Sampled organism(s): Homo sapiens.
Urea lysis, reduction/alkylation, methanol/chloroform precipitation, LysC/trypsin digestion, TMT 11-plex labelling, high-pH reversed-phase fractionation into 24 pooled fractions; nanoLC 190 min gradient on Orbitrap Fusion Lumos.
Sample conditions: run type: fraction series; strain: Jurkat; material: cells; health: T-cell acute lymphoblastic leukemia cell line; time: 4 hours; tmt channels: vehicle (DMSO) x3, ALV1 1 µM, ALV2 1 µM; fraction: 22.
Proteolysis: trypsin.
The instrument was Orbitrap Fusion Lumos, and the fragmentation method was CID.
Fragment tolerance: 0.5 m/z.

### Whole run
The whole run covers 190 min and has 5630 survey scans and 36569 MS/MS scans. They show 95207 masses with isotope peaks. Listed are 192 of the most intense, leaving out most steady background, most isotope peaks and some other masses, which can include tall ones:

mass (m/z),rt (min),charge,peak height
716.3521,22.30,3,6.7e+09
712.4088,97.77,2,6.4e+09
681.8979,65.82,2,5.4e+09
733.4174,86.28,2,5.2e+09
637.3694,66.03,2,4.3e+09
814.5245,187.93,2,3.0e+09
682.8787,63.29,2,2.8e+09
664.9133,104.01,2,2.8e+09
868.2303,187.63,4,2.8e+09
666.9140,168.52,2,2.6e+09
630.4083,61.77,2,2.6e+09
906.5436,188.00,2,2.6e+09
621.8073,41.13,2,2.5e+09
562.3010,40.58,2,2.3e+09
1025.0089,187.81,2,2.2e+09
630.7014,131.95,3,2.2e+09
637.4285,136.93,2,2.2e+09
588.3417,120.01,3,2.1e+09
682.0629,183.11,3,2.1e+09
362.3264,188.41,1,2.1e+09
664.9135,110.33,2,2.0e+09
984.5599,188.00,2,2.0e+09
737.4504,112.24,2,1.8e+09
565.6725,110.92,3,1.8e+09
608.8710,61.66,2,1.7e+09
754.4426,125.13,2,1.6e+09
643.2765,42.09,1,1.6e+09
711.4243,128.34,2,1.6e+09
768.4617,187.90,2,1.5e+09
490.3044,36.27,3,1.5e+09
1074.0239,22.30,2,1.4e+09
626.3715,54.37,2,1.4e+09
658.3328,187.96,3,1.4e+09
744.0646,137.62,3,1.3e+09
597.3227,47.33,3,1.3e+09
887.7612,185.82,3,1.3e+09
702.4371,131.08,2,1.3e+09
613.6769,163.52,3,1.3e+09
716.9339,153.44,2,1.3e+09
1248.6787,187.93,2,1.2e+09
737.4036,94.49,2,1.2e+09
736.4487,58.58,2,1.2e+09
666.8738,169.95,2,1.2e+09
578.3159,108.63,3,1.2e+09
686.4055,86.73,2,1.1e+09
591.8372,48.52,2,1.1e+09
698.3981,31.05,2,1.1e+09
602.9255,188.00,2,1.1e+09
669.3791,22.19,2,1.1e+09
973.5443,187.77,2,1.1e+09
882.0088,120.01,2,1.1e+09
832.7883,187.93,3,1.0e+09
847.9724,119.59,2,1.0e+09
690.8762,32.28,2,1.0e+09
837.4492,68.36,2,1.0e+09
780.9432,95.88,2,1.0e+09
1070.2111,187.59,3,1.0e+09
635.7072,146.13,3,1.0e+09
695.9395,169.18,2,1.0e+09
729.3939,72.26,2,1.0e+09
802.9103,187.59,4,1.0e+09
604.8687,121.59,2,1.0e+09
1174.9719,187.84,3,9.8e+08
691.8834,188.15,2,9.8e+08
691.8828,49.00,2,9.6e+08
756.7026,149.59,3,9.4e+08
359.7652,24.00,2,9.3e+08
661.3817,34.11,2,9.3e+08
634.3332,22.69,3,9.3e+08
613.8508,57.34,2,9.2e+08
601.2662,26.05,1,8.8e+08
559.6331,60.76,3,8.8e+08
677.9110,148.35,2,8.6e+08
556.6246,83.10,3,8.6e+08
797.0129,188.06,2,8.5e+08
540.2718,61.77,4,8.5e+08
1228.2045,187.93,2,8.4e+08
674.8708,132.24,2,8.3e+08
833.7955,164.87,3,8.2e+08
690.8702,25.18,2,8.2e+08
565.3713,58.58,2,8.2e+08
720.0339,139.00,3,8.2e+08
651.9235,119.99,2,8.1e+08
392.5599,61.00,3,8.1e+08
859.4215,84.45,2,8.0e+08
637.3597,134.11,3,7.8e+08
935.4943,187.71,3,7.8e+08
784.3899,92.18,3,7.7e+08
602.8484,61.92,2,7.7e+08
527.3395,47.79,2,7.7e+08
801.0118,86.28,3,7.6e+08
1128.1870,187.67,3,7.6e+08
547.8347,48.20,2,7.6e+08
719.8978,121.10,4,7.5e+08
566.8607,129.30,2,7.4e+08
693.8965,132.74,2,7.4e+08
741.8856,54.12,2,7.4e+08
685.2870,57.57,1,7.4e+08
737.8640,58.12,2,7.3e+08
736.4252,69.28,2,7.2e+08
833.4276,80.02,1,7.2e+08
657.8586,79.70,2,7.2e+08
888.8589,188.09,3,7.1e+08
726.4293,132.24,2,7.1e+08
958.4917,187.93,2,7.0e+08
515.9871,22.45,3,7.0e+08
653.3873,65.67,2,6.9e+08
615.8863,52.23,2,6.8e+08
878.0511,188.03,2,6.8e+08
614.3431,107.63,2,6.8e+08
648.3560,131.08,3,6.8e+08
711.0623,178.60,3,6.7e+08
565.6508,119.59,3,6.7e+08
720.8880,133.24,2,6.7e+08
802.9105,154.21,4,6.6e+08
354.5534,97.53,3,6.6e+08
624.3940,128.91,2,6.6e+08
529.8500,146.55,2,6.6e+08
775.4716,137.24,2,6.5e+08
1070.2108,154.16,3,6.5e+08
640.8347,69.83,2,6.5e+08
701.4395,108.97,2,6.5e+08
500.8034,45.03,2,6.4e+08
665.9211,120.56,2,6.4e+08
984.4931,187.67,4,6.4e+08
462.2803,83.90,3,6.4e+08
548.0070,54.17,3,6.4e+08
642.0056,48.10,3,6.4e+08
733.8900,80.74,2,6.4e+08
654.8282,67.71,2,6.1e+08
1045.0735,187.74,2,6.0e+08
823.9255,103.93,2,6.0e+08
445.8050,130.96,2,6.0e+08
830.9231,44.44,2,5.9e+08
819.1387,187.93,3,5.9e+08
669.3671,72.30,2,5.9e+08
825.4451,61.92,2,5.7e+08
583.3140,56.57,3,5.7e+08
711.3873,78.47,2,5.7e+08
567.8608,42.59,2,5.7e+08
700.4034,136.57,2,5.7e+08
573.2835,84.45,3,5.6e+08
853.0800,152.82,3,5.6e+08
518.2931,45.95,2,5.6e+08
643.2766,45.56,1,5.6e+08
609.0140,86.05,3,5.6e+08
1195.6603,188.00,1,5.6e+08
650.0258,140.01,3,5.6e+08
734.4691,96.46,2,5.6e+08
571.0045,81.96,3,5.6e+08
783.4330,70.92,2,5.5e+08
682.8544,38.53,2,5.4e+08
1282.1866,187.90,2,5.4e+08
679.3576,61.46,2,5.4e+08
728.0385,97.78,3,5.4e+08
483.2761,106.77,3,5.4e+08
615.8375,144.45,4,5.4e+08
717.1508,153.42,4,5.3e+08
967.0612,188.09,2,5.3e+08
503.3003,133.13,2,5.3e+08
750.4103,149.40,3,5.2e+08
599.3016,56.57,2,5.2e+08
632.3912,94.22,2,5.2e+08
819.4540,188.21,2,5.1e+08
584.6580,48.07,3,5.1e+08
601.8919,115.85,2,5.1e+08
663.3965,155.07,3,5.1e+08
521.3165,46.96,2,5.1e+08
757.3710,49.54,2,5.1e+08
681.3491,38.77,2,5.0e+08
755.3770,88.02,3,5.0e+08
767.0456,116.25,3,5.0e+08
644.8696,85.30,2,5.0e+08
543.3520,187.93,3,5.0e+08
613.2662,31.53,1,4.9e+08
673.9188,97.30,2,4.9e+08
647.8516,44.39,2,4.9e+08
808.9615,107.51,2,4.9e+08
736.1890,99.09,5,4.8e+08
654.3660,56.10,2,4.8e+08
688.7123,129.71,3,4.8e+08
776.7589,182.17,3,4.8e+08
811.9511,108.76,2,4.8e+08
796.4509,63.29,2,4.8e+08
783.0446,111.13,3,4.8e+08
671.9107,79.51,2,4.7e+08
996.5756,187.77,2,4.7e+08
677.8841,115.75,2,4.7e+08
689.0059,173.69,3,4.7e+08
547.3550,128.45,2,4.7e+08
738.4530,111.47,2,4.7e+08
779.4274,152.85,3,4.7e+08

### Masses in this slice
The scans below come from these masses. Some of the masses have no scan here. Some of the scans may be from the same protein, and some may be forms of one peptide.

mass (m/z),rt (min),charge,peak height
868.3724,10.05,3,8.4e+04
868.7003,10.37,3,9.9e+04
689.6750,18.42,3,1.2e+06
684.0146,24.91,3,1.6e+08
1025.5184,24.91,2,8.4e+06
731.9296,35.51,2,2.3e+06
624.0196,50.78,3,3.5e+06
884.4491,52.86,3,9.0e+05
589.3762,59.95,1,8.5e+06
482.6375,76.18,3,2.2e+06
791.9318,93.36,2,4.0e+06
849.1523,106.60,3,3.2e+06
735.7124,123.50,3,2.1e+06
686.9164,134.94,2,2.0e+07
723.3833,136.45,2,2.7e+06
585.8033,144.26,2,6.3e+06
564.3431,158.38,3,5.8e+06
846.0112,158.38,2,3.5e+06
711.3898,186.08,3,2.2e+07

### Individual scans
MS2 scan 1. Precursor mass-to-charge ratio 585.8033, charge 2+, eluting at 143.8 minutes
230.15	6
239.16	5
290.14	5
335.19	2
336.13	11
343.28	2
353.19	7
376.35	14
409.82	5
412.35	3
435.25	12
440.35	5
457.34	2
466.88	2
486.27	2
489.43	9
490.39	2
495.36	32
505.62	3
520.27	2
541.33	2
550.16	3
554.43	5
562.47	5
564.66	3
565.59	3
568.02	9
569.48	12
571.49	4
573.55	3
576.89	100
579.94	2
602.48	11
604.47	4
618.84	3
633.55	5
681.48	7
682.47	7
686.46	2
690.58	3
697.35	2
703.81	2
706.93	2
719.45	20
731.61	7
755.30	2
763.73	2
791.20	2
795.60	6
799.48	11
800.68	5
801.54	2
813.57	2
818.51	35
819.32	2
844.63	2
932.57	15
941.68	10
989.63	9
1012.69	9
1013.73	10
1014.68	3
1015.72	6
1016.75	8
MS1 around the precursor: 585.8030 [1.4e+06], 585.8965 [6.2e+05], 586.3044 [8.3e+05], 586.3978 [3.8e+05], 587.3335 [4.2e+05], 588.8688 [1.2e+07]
Plausible peptides:
  [TMT6plex]-INFDVNGY: almost certain
Fragment ions:
230.15	6	none
239.16	5	y2
290.14	5	none
335.19	2	y3-H2O
336.13	11	y3-NH3
343.28	2	b1
353.19	7	y3
376.35	14	none
409.82	5	none
412.35	3	none
435.25	12	y4-NH3
440.35	5	b2-NH3
457.34	2	b2
466.88	2	none
486.27	2	none
489.43	9	none
490.39	2	none
495.36	32	none
505.62	3	none
520.27	2	none
541.33	2	none
550.16	3	none
554.43	5	none
562.47	5	none
564.66	3	none
565.59	3	none
568.02	9	none
569.48	12	none
571.49	4	none
573.55	3	none
576.89	100	p-H2O++
579.94	2	none
602.48	11	none
604.47	4	b3
618.84	3	none
633.55	5	none
681.48	7	none
682.47	7	none
686.46	2	none
690.58	3	none
697.35	2	none
703.81	2	none
706.93	2	none
719.45	20	b4
731.61	7	none
755.30	2	none
763.73	2	none
791.20	2	none
795.60	6	none
799.48	11	none
800.68	5	none
801.54	2	none
813.57	2	none
818.51	35	b5
819.32	2	b5 isotope
844.63	2	none
932.57	15	b6
941.68	10	none
989.63	9	b7
1012.69	9	none
1013.73	10	none
1014.68	3	none
1015.72	6	none
1016.75	8	none

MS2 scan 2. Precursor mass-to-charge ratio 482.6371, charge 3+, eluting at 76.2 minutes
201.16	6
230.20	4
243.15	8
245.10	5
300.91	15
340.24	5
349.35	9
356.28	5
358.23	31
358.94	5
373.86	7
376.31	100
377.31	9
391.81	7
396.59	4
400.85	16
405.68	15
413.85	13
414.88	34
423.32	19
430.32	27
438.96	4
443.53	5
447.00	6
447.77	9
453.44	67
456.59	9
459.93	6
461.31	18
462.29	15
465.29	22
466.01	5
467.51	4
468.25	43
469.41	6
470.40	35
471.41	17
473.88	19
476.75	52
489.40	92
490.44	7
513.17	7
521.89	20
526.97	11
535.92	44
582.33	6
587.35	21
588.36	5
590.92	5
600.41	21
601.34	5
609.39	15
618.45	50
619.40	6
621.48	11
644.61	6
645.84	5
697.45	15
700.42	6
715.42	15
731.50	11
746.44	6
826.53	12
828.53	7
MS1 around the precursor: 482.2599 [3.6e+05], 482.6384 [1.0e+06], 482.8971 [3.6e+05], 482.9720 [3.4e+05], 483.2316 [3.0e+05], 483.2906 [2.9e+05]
Plausible peptides:
  K[TMT6plex]LEDLELK[TMT6plex]: about even
  [TMT6plex]-KLEDLELK[TMT6plex]: less likely
Fragment ions, taking the likeliest candidate:
201.16	6	none
230.20	4	none
243.15	8	none
245.10	5	none
300.91	15	b3++
340.24	5	none
349.35	9	b4-H2O++
356.28	5	none
358.23	31	b4++
358.94	5	none
373.86	7	none
376.31	100	y1
377.31	9	y1 isotope
391.81	7	none
396.59	4	none
400.85	16	none
405.68	15	none
413.85	13	none
414.88	34	b5++
423.32	19	none
430.32	27	none
438.96	4	none
443.53	5	none
447.00	6	none
447.77	9	none
453.44	67	b2-H2O
456.59	9	none
459.93	6	none
461.31	18	none
462.29	15	none
465.29	22	none
466.01	5	none
467.51	4	none
468.25	43	none
469.41	6	none
470.40	35	b6-H2O++
471.41	17	none
473.88	19	none
476.75	52	p-H2O+++
489.40	92	y2
490.44	7	y2 isotope
513.17	7	none
521.89	20	none
526.97	11	b7-H2O++
535.92	44	b7++
582.33	6	none
587.35	21	none
588.36	5	none
590.92	5	none
600.41	21	b3
601.34	5	b3 isotope
609.39	15	none
618.45	50	y3
619.40	6	y3 isotope
621.48	11	none
644.61	6	none
645.84	5	none
697.45	15	b4-H2O
700.42	6	none
715.42	15	b4
731.50	11	y4
746.44	6	none
826.53	12	none
828.53	7	b5

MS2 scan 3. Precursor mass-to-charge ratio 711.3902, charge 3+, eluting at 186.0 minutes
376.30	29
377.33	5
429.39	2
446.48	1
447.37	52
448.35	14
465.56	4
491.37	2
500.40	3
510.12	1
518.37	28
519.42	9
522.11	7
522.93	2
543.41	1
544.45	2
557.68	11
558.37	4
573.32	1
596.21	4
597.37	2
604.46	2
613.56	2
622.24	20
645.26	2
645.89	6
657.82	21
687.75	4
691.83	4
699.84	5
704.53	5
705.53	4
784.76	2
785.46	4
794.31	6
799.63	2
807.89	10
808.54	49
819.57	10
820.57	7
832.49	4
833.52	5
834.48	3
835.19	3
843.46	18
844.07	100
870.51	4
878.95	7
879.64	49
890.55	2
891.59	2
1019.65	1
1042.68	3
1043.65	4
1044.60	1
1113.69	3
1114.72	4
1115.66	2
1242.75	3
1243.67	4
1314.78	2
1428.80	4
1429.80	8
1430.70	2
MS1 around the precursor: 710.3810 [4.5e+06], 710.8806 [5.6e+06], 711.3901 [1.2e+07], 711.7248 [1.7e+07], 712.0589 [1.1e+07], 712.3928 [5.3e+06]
Plausible peptides:
  [TMT6plex]-NFIN[Deamidated]NPLAQADWAAK[TMT6plex]: about even
  [TMT6plex]-NFINN[Deamidated]PLAQADWAAK[TMT6plex]: about even
  [TMT6plex]-NFINNPLAQ[Deamidated]ADWAAK[TMT6plex]: less likely
Fragment ions, taking the likeliest candidate:
376.30	29	y1
377.33	5	y1 isotope
429.39	2	y2-H2O
446.48	1	none
447.37	52	y2
448.35	14	y2 isotope
465.56	4	none
491.37	2	b2
500.40	3	y3-H2O
510.12	1	none
518.37	28	y3
519.42	9	y3 isotope
522.11	7	none
522.93	2	none
543.41	1	none
544.45	2	none
557.68	11	b8++
558.37	4	none
573.32	1	none
596.21	4	none
597.37	2	none
604.46	2	b3
613.56	2	none
622.24	20	b9++
645.26	2	none
645.89	6	none
657.82	21	b10++
687.75	4	none
691.83	4	none
699.84	5	none
704.53	5	y4
705.53	4	none
784.76	2	none
785.46	4	none
794.31	6	none
799.63	2	none
807.89	10	b12++
808.54	49	none
819.57	10	y5
820.57	7	none
832.49	4	none
833.52	5	b5
834.48	3	none
835.19	3	none
843.46	18	b13++
844.07	100	none
870.51	4	none
878.95	7	b14++
879.64	49	none
890.55	2	y6
891.59	2	none
1019.65	1	none
1042.68	3	none
1043.65	4	b7
1044.60	1	b7 isotope
1113.69	3	none
1114.72	4	b8
1115.66	2	b8 isotope
1242.75	3	b9
1243.67	4	none
1314.78	2	none
1428.80	4	b11
1429.80	8	none
1430.70	2	none

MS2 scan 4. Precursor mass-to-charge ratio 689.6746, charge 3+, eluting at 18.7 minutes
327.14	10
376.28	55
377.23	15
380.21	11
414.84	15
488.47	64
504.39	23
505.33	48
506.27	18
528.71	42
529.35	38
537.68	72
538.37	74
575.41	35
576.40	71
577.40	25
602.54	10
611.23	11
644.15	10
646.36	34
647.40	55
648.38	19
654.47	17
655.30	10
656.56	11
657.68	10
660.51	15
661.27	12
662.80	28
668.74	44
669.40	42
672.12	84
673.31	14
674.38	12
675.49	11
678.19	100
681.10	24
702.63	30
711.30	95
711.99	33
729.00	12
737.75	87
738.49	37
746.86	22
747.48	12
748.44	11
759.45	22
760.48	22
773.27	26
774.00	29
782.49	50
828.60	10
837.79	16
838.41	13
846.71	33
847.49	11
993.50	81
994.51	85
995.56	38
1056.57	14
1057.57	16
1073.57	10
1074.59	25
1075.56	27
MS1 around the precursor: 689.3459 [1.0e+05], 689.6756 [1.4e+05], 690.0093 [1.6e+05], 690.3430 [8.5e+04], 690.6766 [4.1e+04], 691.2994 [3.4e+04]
Plausible peptides:
  [TMT6plex]-NTDQASM[Oxidation]PDN[Deamidated]TAAQK[TMT6plex]: more likely than not
  [TMT6plex]-N[Deamidated]TDQASM[Oxidation]PDNTAAQK[TMT6plex]: less likely
  [TMT6plex]-NTDQ[Deamidated]ASM[Oxidation]PDNTAAQK[TMT6plex]: less likely
Fragment ions, taking the likeliest candidate:
327.14	10	none
376.28	55	y1
377.23	15	y1 isotope
380.21	11	none
414.84	15	none
488.47	64	b7-H2O++
504.39	23	y2
505.33	48	none
506.27	18	none
528.71	42	none
529.35	38	none
537.68	72	y8++
538.37	74	none
575.41	35	y3
576.40	71	none
577.40	25	none
602.54	10	none
611.23	11	y9++
644.15	10	none
646.36	34	y4
647.40	55	none
648.38	19	none
654.47	17	none
655.30	10	none
656.56	11	none
657.68	10	none
660.51	15	none
661.27	12	none
662.80	28	none
668.74	44	none
669.40	42	none
672.12	84	none
673.31	14	none
674.38	12	none
675.49	11	none
678.19	100	none
681.10	24	none
702.63	30	none
711.30	95	b11++
711.99	33	none
729.00	12	none
737.75	87	none
738.49	37	none
746.86	22	b12++
747.48	12	y5
748.44	11	none
759.45	22	b5
760.48	22	none
773.27	26	none
774.00	29	none
782.49	50	b13++
828.60	10	none
837.79	16	none
838.41	13	none
846.71	33	b14++
847.49	11	none
993.50	81	b7
994.51	85	none
995.56	38	none
1056.57	14	y8-H2O
1057.57	16	y8-NH3
1073.57	10	none
1074.59	25	y8
1075.56	27	none

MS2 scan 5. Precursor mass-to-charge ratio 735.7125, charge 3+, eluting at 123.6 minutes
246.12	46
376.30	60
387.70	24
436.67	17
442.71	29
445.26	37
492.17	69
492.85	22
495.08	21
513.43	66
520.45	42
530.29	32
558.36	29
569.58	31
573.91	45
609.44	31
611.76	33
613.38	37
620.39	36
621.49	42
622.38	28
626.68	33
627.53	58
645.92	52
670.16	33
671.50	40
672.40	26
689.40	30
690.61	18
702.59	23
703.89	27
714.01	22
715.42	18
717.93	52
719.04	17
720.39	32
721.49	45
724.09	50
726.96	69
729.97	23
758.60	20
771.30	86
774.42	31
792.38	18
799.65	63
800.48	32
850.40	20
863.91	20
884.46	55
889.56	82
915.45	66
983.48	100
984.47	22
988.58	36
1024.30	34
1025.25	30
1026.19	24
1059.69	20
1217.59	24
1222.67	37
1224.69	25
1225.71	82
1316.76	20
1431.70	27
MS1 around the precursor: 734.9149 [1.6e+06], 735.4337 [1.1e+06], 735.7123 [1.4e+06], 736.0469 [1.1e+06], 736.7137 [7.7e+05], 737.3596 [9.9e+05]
Plausible peptides:
  [TMT6plex]-D[Dehydrated]GEEEIVYAVDFNHK[TMT6plex]: less likely
  [TMT6plex]-DGE[Dehydrated]EEIVYAVDFNHK[TMT6plex]: less likely
  [TMT6plex]-DGEE[Dehydrated]EIVYAVDFNHK[TMT6plex]: less likely
  [TMT6plex]-DGEEE[Dehydrated]IVYAVDFNHK[TMT6plex]: less likely
Fragment ions, taking the likeliest candidate:
246.12	46	none
376.30	60	y1
387.70	24	y4++
436.67	17	none
442.71	29	b6++
445.26	37	y5++
492.17	69	b7++
492.85	22	none
495.08	21	y6++
513.43	66	y2
520.45	42	none
530.29	32	y7++
558.36	29	none
569.58	31	none
573.91	45	b8++
609.44	31	b9++ or y3-H2O
611.76	33	y8++
613.38	37	none
620.39	36	none
621.49	42	none
622.38	28	none
626.68	33	none
627.53	58	y3
645.92	52	none
670.16	33	none
671.50	40	none
672.40	26	none
689.40	30	none
690.61	18	none
702.59	23	none
703.89	27	none
714.01	22	none
715.42	18	none
717.93	52	y10++
719.04	17	none
720.39	32	none
721.49	45	none
724.09	50	none
726.96	69	none
729.97	23	p-H2O+++
758.60	20	none
771.30	86	b5
774.42	31	y4
792.38	18	none
799.65	63	none
800.48	32	none
850.40	20	none
863.91	20	none
884.46	55	b6
889.56	82	y5
915.45	66	b14++
983.48	100	b7
984.47	22	b7 isotope
988.58	36	y6
1024.30	34	none
1025.25	30	none
1026.19	24	none
1059.69	20	y7
1217.59	24	b9
1222.67	37	y8
1224.69	25	none
1225.71	82	none
1316.76	20	b10
1431.70	27	b11

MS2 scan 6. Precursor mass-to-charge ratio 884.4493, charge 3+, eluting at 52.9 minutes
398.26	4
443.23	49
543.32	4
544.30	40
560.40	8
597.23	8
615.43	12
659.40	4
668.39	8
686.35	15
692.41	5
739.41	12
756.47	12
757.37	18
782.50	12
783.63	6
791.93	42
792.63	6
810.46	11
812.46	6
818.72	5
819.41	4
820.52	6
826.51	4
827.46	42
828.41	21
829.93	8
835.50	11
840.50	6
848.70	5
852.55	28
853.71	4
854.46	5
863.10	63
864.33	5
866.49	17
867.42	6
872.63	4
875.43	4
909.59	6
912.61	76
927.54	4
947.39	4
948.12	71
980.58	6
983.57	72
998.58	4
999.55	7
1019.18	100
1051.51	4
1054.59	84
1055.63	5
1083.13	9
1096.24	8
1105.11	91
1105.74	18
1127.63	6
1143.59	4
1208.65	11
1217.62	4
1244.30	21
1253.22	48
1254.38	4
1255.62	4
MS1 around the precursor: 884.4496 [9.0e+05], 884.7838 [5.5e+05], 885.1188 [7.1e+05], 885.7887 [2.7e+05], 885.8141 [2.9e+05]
Plausible peptides:
  [TMT6plex]-QEQQQQQQQQAAAVAAAATPQAQ: almost certain
Fragment ions:
398.26	4	none
443.23	49	y4
543.32	4	none
544.30	40	y5
560.40	8	none
597.23	8	none
615.43	12	b3 or y6
659.40	4	none
668.39	8	y7-H2O
686.35	15	y7
692.41	5	none
739.41	12	y8-H2O
756.47	12	b10++
757.37	18	y8
782.50	12	none
783.63	6	none
791.93	42	b11++
792.63	6	none
810.46	11	y9-H2O
812.46	6	none
818.72	5	none
819.41	4	none
820.52	6	none
826.51	4	none
827.46	42	b12++
828.41	21	y9
829.93	8	none
835.50	11	none
840.50	6	none
848.70	5	none
852.55	28	none
853.71	4	none
854.46	5	none
863.10	63	b13++
864.33	5	none
866.49	17	none
867.42	6	none
872.63	4	none
875.43	4	none
909.59	6	none
912.61	76	b14++
927.54	4	y10
947.39	4	none
948.12	71	b15++
980.58	6	none
983.57	72	b16++
998.58	4	y11
999.55	7	b6
1019.18	100	b17++
1051.51	4	y12-H2O
1054.59	84	b18++
1055.63	5	none
1083.13	9	none
1096.24	8	none
1105.11	91	b19++
1105.74	18	none
1127.63	6	b7
1143.59	4	none
1208.65	11	b21-H2O++
1217.62	4	b21++
1244.30	21	b22-H2O++
1253.22	48	b22++
1254.38	4	none
1255.62	4	none

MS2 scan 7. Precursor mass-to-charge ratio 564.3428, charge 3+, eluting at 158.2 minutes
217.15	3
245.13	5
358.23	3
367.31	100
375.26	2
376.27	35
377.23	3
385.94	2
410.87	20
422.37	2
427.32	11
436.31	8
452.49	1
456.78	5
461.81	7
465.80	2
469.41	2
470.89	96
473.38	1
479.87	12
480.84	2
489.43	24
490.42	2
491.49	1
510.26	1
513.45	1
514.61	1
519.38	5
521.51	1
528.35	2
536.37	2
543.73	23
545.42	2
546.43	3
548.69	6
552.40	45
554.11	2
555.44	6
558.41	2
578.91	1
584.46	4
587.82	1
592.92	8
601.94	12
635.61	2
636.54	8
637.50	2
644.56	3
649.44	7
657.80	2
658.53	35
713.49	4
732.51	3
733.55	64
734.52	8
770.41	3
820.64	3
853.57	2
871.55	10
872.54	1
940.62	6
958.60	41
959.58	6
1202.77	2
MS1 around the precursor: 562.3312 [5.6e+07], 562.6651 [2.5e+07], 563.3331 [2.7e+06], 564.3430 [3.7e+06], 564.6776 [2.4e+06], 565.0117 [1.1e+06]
Plausible peptides:
  [TMT6plex]-LGLAEGTSPFIK[TMT6plex]: almost certain
Fragment ions:
217.15	3	none
245.13	5	none
358.23	3	none
367.31	100	y4++
375.26	2	none
376.27	35	y1
377.23	3	y1 isotope
385.94	2	none
410.87	20	y5++
422.37	2	none
427.32	11	b7-H2O++
436.31	8	b7++
452.49	1	none
456.78	5	none
461.81	7	none
465.80	2	none
469.41	2	none
470.89	96	b8-H2O++
473.38	1	none
479.87	12	b8++
480.84	2	none
489.43	24	y2
490.42	2	y2 isotope
491.49	1	none
510.26	1	none
513.45	1	b3
514.61	1	none
519.38	5	b9-H2O++
521.51	1	none
528.35	2	b9++
536.37	2	none
543.73	23	none
545.42	2	none
546.43	3	none
548.69	6	none
552.40	45	none
554.11	2	none
555.44	6	none
558.41	2	p-H2O+++
578.91	1	none
584.46	4	b4
587.82	1	none
592.92	8	b10-H2O++
601.94	12	b10++
635.61	2	none
636.54	8	y3
637.50	2	y3 isotope
644.56	3	none
649.44	7	b11-H2O++
657.80	2	none
658.53	35	b11++
713.49	4	b5
732.51	3	none
733.55	64	y4
734.52	8	y4 isotope
770.41	3	b6
820.64	3	y5
853.57	2	b7-H2O
871.55	10	b7
872.54	1	b7 isotope
940.62	6	b8-H2O
958.60	41	b8
959.58	6	b8 isotope
1202.77	2	b10

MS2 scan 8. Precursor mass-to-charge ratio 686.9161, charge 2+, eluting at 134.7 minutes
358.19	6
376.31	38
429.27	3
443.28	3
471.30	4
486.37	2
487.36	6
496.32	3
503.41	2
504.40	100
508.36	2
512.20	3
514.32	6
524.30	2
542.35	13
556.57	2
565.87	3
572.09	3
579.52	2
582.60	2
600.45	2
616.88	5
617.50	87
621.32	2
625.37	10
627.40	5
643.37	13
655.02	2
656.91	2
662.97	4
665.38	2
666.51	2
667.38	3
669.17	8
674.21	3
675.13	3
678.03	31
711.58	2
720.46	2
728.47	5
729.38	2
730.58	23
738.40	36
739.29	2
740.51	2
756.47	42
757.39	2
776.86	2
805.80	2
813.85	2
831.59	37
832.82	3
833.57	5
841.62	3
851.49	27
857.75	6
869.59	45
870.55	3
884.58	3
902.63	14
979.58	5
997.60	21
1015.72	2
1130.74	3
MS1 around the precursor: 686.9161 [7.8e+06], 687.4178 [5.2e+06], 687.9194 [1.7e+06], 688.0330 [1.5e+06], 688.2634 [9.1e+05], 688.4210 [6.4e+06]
Plausible peptides:
  LEDLATLIQK[TMT6plex]: almost certain
Fragment ions:
358.19	6	b3
376.31	38	y1
429.27	3	none
443.28	3	a4
471.30	4	b4
486.37	2	y2-H2O
487.36	6	y2-NH3
496.32	3	none
503.41	2	none
504.40	100	y2
508.36	2	y7++
512.20	3	none
514.32	6	a5
524.30	2	b5-H2O
542.35	13	b5
556.57	2	none
565.87	3	y8++
572.09	3	none
579.52	2	none
582.60	2	none
600.45	2	y3-NH3
616.88	5	none
617.50	87	y3
621.32	2	none
625.37	10	b6-H2O
627.40	5	none
643.37	13	b6
655.02	2	none
656.91	2	none
662.97	4	none
665.38	2	none
666.51	2	none
667.38	3	none
669.17	8	none
674.21	3	none
675.13	3	none
678.03	31	p-H2O++
711.58	2	none
720.46	2	none
728.47	5	a7
729.38	2	none
730.58	23	y4
738.40	36	b7-H2O
739.29	2	b7-H2O isotope
740.51	2	none
756.47	42	b7
757.39	2	b7 isotope
776.86	2	none
805.80	2	none
813.85	2	none
831.59	37	y5
832.82	3	none
833.57	5	none
841.62	3	none
851.49	27	b8-H2O
857.75	6	none
869.59	45	b8
870.55	3	b8 isotope
884.58	3	y6-H2O
902.63	14	y6
979.58	5	b9-H2O
997.60	21	b9
1015.72	2	y7
1130.74	3	y8

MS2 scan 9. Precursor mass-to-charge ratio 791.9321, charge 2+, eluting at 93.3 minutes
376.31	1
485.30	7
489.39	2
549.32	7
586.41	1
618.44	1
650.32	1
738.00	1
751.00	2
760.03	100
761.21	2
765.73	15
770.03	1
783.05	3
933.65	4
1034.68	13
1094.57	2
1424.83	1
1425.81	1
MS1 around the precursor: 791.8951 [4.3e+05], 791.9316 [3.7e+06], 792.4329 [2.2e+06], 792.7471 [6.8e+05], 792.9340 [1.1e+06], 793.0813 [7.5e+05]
Plausible peptides:
  [TMT6plex]-GM[Oxidation]DTPAFELK[TMT6plex]: almost certain
Fragment ions:
376.31	1	y1
485.30	7	none
489.39	2	y2
549.32	7	b3
586.41	1	none
618.44	1	y3
650.32	1	b4
738.00	1	none
751.00	2	none
760.03	100	none
761.21	2	none
765.73	15	y4
770.03	1	none
783.05	3	p-H2O++
933.65	4	y6
1034.68	13	y7
1094.57	2	b8
1424.83	1	none
1425.81	1	none

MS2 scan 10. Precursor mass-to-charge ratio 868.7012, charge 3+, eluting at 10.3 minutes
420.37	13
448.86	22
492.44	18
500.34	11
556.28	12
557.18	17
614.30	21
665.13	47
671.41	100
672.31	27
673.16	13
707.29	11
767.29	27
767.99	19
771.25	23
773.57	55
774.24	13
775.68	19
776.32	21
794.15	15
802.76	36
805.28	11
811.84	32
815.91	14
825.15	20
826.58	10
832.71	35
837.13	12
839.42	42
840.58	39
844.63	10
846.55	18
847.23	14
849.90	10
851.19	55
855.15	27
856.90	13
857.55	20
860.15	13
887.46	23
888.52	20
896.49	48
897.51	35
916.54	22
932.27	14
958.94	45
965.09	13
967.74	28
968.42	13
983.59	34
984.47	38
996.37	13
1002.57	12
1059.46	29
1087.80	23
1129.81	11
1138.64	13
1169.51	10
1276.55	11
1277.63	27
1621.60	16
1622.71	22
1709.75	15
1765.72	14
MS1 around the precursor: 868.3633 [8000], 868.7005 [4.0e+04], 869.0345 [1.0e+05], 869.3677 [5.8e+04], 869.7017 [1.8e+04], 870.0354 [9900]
Plausible peptides:
  [TMT6plex]-SGGGGGGNNN[Deamidated]GGC[Carbamidomethyl]C[Carbamidomethyl]GGASGPAGGGGGGGPR: more likely than not
  [TMT6plex]-SGGGGGGN[Deamidated]NNGGC[Carbamidomethyl]C[Carbamidomethyl]GGASGPAGGGGGGGPR: less likely
  [TMT6plex]-SGGGGGGNN[Deamidated]NGGC[Carbamidomethyl]C[Carbamidomethyl]GGASGPAGGGGGGGPR: less likely
Fragment ions, taking the likeliest candidate:
420.37	13	y11++
448.86	22	y12++
492.44	18	y13++
500.34	11	y6
556.28	12	y15++
557.18	17	none
614.30	21	y8
665.13	47	y17++
671.41	100	y9
672.31	27	y9 isotope
673.16	13	none
707.29	11	none
767.29	27	none
767.99	19	none
771.25	23	none
773.57	55	y19++
774.24	13	none
775.68	19	none
776.32	21	none
794.15	15	none
802.76	36	none
805.28	11	none
811.84	32	none
815.91	14	none
825.15	20	none
826.58	10	none
832.71	35	none
837.13	12	none
839.42	42	y11
840.58	39	none
844.63	10	none
846.55	18	none
847.23	14	none
849.90	10	none
851.19	55	none
855.15	27	b18++
856.90	13	none
857.55	20	none
860.15	13	none
887.46	23	b9
888.52	20	none
896.49	48	y12
897.51	35	y12 isotope
916.54	22	y22++
932.27	14	b20++
958.94	45	none
965.09	13	none
967.74	28	b21++
968.42	13	none
983.59	34	y13
984.47	38	b10-H2O
996.37	13	b22++
1002.57	12	b10
1059.46	29	none
1087.80	23	y27++
1129.81	11	none
1138.64	13	b27++
1169.51	10	none
1276.55	11	b13
1277.63	27	none
1621.60	16	b17
1622.71	22	none
1709.75	15	none
1765.72	14	b19

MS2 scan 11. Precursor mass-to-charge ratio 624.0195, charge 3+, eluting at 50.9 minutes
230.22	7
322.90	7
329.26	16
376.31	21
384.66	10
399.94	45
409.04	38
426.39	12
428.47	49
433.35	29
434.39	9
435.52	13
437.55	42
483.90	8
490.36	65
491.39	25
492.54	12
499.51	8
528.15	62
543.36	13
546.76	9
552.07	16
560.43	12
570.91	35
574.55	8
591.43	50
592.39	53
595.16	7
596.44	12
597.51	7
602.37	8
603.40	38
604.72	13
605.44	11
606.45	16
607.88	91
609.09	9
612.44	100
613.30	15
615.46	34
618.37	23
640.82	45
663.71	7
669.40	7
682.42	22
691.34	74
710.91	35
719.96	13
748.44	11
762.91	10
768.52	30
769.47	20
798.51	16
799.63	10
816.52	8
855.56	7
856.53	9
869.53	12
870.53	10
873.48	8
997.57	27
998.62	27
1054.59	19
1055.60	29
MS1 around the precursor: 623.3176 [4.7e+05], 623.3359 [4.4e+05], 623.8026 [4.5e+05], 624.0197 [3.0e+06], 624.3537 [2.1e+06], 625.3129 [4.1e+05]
Plausible peptides:
  [TMT6plex]-VPQDVTQGPGATGGK[TMT6plex]: almost certain
Fragment ions:
230.22	7	none
322.90	7	none
329.26	16	b1
376.31	21	y1
384.66	10	none
399.94	45	none
409.04	38	y7++
426.39	12	b2
428.47	49	none
433.35	29	y2
434.39	9	y2 isotope
435.52	13	none
437.55	42	y8++
483.90	8	none
490.36	65	y3
491.39	25	y3 isotope
492.54	12	none
499.51	8	b7++
528.15	62	b8++
543.36	13	none
546.76	9	none
552.07	16	y10++
560.43	12	none
570.91	35	none
574.55	8	none
591.43	50	y4
592.39	53	none
595.16	7	none
596.44	12	none
597.51	7	none
602.37	8	none
603.40	38	none
604.72	13	b10++
605.44	11	none
606.45	16	none
607.88	91	none
609.09	9	none
612.44	100	none
613.30	15	none
615.46	34	none
618.37	23	p-H2O+++
640.82	45	b11++
663.71	7	none
669.40	7	b4
682.42	22	none
691.34	74	b12++
710.91	35	none
719.96	13	none
748.44	11	none
762.91	10	none
768.52	30	b5
769.47	20	none
798.51	16	y7-H2O
799.63	10	y7-H2O isotope
816.52	8	y7
855.56	7	y8-H2O
856.53	9	y8-NH3
869.53	12	b6
870.53	10	none
873.48	8	y8
997.57	27	b7
998.62	27	none
1054.59	19	b8
1055.60	29	none

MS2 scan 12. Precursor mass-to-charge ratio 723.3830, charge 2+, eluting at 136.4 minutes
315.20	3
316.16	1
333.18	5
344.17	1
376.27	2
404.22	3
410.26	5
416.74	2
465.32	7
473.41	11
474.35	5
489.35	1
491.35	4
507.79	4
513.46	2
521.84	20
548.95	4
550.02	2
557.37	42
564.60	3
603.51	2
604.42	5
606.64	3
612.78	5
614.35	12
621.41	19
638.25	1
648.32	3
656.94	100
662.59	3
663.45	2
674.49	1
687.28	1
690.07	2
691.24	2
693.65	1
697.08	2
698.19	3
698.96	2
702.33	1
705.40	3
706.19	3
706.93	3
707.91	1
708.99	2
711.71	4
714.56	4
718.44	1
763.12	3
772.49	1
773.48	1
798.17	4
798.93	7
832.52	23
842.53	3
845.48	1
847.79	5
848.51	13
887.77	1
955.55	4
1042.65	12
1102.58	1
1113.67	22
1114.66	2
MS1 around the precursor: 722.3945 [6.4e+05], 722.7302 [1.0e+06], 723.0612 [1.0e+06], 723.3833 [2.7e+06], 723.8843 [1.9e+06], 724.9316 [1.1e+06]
Plausible peptides:
  [TMT6plex]-NFINNPLAQAD: almost certain
Fragment ions:
315.20	3	y3-H2O
316.16	1	none
333.18	5	y3
344.17	1	none
376.27	2	none
404.22	3	y4
410.26	5	none
416.74	2	none
465.32	7	none
473.41	11	b2-H2O
474.35	5	none
489.35	1	none
491.35	4	b2
507.79	4	none
513.46	2	none
521.84	20	none
548.95	4	none
550.02	2	none
557.37	42	none
564.60	3	none
603.51	2	none
604.42	5	b3
606.64	3	none
612.78	5	none
614.35	12	y6
621.41	19	none
638.25	1	none
648.32	3	none
656.94	100	none
662.59	3	none
663.45	2	none
674.49	1	none
687.28	1	none
690.07	2	none
691.24	2	none
693.65	1	none
697.08	2	none
698.19	3	none
698.96	2	none
702.33	1	none
705.40	3	none
706.19	3	none
706.93	3	none
707.91	1	none
708.99	2	none
711.71	4	none
714.56	4	p-H2O++
718.44	1	none
763.12	3	none
772.49	1	none
773.48	1	none
798.17	4	none
798.93	7	none
832.52	23	b5
842.53	3	y8
845.48	1	none
847.79	5	none
848.51	13	none
887.77	1	none
955.55	4	y9
1042.65	12	b7
1102.58	1	none
1113.67	22	b8
1114.66	2	b8 isotope

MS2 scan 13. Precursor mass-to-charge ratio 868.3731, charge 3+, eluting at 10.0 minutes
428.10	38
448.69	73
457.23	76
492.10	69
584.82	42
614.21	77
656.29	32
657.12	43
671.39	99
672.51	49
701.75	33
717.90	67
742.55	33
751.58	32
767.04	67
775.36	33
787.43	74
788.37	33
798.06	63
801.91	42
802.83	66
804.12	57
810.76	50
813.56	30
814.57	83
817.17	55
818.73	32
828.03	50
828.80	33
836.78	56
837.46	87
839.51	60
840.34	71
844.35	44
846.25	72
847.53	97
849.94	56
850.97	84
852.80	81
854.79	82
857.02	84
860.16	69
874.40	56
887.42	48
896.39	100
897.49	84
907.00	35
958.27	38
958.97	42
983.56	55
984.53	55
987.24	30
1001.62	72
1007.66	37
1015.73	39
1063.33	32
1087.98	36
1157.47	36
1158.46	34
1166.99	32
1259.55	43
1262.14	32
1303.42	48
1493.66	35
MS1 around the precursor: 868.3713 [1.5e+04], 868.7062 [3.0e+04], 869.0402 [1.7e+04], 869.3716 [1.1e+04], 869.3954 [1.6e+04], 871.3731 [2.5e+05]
Plausible peptides:
  [TMT6plex]-SGGGGGGNNNGGC[Carbamidomethyl]C[Carbamidomethyl]GGASGPAGGGGGGGPR: highly likely
Fragment ions:
428.10	38	none
448.69	73	none
457.23	76	none
492.10	69	none
584.82	42	y16++
614.21	77	y8
656.29	32	none
657.12	43	none
671.39	99	y9
672.51	49	y9 isotope
701.75	33	none
717.90	67	none
742.55	33	y10
751.58	32	none
767.04	67	none
775.36	33	b16++
787.43	74	none
788.37	33	none
798.06	63	none
801.91	42	none
802.83	66	none
804.12	57	none
810.76	50	b17++
813.56	30	none
814.57	83	none
817.17	55	none
818.73	32	none
828.03	50	none
828.80	33	none
836.78	56	none
837.46	87	none
839.51	60	y11
840.34	71	none
844.35	44	none
846.25	72	none
847.53	97	none
849.94	56	none
850.97	84	none
852.80	81	none
854.79	82	b18++
857.02	84	none
860.16	69	none
874.40	56	none
887.42	48	b9
896.39	100	y12
897.49	84	none
907.00	35	none
958.27	38	none
958.97	42	none
983.56	55	y13
984.53	55	none
987.24	30	none
1001.62	72	y24++ or b10
1007.66	37	none
1015.73	39	none
1063.33	32	none
1087.98	36	none
1157.47	36	none
1158.46	34	none
1166.99	32	none
1259.55	43	none
1262.14	32	none
1303.42	48	none
1493.66	35	none

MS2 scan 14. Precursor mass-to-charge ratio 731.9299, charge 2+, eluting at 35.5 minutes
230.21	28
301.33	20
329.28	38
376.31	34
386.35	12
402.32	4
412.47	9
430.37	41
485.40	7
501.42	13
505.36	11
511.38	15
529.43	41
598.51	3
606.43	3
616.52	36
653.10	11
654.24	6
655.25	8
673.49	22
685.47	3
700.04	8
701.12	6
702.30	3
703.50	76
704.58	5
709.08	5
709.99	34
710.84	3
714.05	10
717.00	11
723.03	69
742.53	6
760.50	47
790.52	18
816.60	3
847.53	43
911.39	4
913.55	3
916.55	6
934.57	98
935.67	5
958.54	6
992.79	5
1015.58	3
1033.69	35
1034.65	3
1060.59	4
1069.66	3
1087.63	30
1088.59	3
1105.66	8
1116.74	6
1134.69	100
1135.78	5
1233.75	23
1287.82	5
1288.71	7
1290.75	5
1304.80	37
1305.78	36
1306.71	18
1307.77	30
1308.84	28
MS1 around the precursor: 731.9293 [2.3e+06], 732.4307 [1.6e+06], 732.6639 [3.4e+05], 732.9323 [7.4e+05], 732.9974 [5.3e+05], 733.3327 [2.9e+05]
Plausible peptides:
  [TMT6plex]-VTVSGSPTEK[TMT6plex]: almost certain
Fragment ions:
230.21	28	none
301.33	20	a1
329.28	38	b1
376.31	34	y1
386.35	12	none
402.32	4	a2
412.47	9	b2-H2O
430.37	41	b2
485.40	7	none
501.42	13	a3
505.36	11	y2
511.38	15	b3-H2O
529.43	41	b3
598.51	3	b4-H2O
606.43	3	y3
616.52	36	b4
653.10	11	none
654.24	6	none
655.25	8	none
673.49	22	b5
685.47	3	y4-H2O
700.04	8	none
701.12	6	none
702.30	3	none
703.50	76	y4
704.58	5	y4 isotope
709.08	5	none
709.99	34	none
710.84	3	none
714.05	10	none
717.00	11	none
723.03	69	p-H2O++
742.53	6	b6-H2O
760.50	47	b6
790.52	18	y5
816.60	3	none
847.53	43	y6
911.39	4	none
913.55	3	none
916.55	6	y7-H2O
934.57	98	y7
935.67	5	y7 isotope
958.54	6	b8
992.79	5	none
1015.58	3	y8-H2O
1033.69	35	y8
1034.65	3	y8 isotope
1060.59	4	none
1069.66	3	b9-H2O
1087.63	30	b9
1088.59	3	b9 isotope
1105.66	8	none
1116.74	6	y9-H2O
1134.69	100	y9
1135.78	5	y9 isotope
1233.75	23	none
1287.82	5	none
1288.71	7	none
1290.75	5	none
1304.80	37	none
1305.78	36	none
1306.71	18	none
1307.77	30	none
1308.84	28	none

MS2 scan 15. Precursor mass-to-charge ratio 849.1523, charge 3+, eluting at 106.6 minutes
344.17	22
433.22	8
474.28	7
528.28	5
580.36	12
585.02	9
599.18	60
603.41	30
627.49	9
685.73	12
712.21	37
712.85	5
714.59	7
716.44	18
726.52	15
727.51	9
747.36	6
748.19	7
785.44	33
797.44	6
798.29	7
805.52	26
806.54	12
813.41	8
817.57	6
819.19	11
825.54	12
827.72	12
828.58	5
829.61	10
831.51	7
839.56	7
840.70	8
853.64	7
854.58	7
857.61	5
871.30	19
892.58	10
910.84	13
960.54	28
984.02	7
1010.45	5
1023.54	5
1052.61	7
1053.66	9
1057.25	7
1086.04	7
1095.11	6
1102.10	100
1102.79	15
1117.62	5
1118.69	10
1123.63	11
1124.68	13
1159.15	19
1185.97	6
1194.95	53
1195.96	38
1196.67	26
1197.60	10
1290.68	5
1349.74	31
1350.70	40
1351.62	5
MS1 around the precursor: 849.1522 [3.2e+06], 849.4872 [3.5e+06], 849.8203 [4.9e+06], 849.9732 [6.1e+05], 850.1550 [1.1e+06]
Plausible peptides:
  [TMT6plex]-NPSVVIK[TMT6plex]PEAC[Carbamidomethyl]SPQFGK[TMT6plex]: almost certain
Fragment ions:
344.17	22	b1
433.22	8	y2
474.28	7	none
528.28	5	b3
580.36	12	y3
585.02	9	none
599.18	60	b7++
603.41	30	none
627.49	9	none
685.73	12	none
712.21	37	b9++
712.85	5	none
714.59	7	none
716.44	18	none
726.52	15	b5
727.51	9	b5 isotope
747.36	6	b10++
748.19	7	none
785.44	33	none
797.44	6	none
798.29	7	none
805.52	26	y5
806.54	12	y5 isotope
813.41	8	none
817.57	6	none
819.19	11	none
825.54	12	none
827.72	12	b11++
828.58	5	none
829.61	10	none
831.51	7	none
839.56	7	b6
840.70	8	none
853.64	7	none
854.58	7	none
857.61	5	none
871.30	19	b12++
892.58	10	y6
910.84	13	y12++ or b13-H2O++
960.54	28	y13++
984.02	7	none
1010.45	5	none
1023.54	5	none
1052.61	7	y7
1053.66	9	none
1057.25	7	b15++
1086.04	7	none
1095.11	6	none
1102.10	100	y16++
1102.79	15	none
1117.62	5	none
1118.69	10	none
1123.63	11	y8
1124.68	13	none
1159.15	19	none
1185.97	6	none
1194.95	53	none
1195.96	38	none
1196.67	26	b7
1197.60	10	b7 isotope
1290.68	5	none
1349.74	31	y10
1350.70	40	none
1351.62	5	none

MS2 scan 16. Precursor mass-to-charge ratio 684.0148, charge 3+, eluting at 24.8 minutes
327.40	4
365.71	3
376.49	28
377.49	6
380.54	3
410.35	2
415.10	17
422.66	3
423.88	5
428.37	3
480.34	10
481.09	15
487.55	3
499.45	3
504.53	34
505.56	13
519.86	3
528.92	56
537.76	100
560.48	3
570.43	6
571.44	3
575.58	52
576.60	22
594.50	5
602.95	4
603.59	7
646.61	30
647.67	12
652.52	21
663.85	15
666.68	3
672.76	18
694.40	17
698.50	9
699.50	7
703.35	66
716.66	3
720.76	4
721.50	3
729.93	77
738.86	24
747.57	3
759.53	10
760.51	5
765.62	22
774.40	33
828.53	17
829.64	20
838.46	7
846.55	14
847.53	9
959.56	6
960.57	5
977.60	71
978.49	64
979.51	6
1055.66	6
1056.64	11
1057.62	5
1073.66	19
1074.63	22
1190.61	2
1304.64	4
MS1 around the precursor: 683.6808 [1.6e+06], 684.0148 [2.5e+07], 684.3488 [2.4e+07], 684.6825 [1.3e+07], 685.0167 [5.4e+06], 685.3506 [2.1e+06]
Plausible peptides:
  [TMT6plex]-NTDQASMPDNTAAQK[TMT6plex]: almost certain
Fragment ions:
327.40	4	none
365.71	3	none
376.49	28	y1
377.49	6	y1 isotope
380.54	3	none
410.35	2	none
415.10	17	none
422.66	3	none
423.88	5	none
428.37	3	b2-NH3
480.34	10	none
481.09	15	none
487.55	3	y2-NH3
499.45	3	none
504.53	34	y2
505.56	13	y2 isotope
519.86	3	none
528.92	56	none
537.76	100	y8++ or b8++
560.48	3	b3
570.43	6	none
571.44	3	none
575.58	52	y3
576.60	22	y3 isotope
594.50	5	none
602.95	4	y9++
603.59	7	none
646.61	30	y4 or y10++
647.67	12	none
652.52	21	b10++
663.85	15	none
666.68	3	none
672.76	18	none
694.40	17	none
698.50	9	none
699.50	7	none
703.35	66	none
716.66	3	none
720.76	4	none
721.50	3	none
729.93	77	none
738.86	24	none
747.57	3	y5
759.53	10	b5
760.51	5	b5 isotope
765.62	22	none
774.40	33	none
828.53	17	b6-H2O
829.64	20	none
838.46	7	none
846.55	14	b6
847.53	9	b6 isotope
959.56	6	none
960.57	5	none
977.60	71	b7
978.49	64	none
979.51	6	none
1055.66	6	none
1056.64	11	b8-H2O or y8-NH3
1057.62	5	none
1073.66	19	y8
1074.63	22	b8
1190.61	2	none
1304.64	4	none

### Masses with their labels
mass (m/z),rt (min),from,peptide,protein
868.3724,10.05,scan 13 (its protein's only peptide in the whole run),[TMT6plex]-SGGGGGGNNNGGC[Carbamidomethyl]C[Carbamidomethyl]GGASGPAGGGGGGGPR,FAM117B (rests on one peptide)
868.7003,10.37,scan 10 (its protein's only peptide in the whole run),[TMT6plex]-SGGGGGGNNN[Deamidated]GGC[Carbamidomethyl]C[Carbamidomethyl]GGASGPAGGGGGGGPR (site uncertain),FAM117B (rests on one peptide)
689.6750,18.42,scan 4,[TMT6plex]-NTDQASM[Oxidation]PDN[Deamidated]TAAQK[TMT6plex] (site uncertain),MYH9 (or a close relative)
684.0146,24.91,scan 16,[TMT6plex]-NTDQASMPDNTAAQK[TMT6plex],MYH9 (or a close relative)
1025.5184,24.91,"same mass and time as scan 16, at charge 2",[TMT6plex]-NTDQASMPDNTAAQK[TMT6plex],MYH9 (or a close relative)
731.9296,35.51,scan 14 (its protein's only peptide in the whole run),[TMT6plex]-VTVSGSPTEK[TMT6plex],MESD (rests on one peptide)
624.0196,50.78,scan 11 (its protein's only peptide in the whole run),[TMT6plex]-VPQDVTQGPGATGGK[TMT6plex],ZNF444 (rests on one peptide)
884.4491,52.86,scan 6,[TMT6plex]-QEQQQQQQQQAAAVAAAATPQAQ,BRD4
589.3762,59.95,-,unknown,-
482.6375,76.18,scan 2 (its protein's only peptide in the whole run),K[TMT6plex]LEDLELK[TMT6plex] (uncertain),"PPP2R5E, if the peptide is right (rests on one peptide)"
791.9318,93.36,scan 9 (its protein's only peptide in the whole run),[TMT6plex]-GM[Oxidation]DTPAFELK[TMT6plex],HARS2 (rests on one peptide)
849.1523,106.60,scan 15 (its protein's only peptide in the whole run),[TMT6plex]-NPSVVIK[TMT6plex]PEAC[Carbamidomethyl]SPQFGK[TMT6plex],ATRIP (rests on one peptide)
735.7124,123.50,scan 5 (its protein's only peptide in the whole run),[TMT6plex]-D[Dehydrated]GEEEIVYAVDFNHK[TMT6plex] (site uncertain),CPSF2 (rests on one peptide)
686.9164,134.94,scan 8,LEDLATLIQK[TMT6plex],MYO1B
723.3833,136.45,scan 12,[TMT6plex]-NFINNPLAQAD,MYH9
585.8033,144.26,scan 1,[TMT6plex]-INFDVNGY,MYH9
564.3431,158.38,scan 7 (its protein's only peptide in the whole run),[TMT6plex]-LGLAEGTSPFIK[TMT6plex],TYK2 (rests on one peptide)
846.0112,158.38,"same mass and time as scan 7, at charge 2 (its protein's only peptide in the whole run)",[TMT6plex]-LGLAEGTSPFIK[TMT6plex],TYK2 (rests on one peptide)
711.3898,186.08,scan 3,[TMT6plex]-NFIN[Deamidated]NPLAQADWAAK[TMT6plex] (site uncertain),MYH9

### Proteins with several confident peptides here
- Scans 1, 3, 4, 12 and 16: 4 peptides of Myosin-9 (MYH9, P35579). These scans cover residues 15-29, 241-248 and 359-373 of its 1960 residues. 1 of the peptides could also come from a close relative.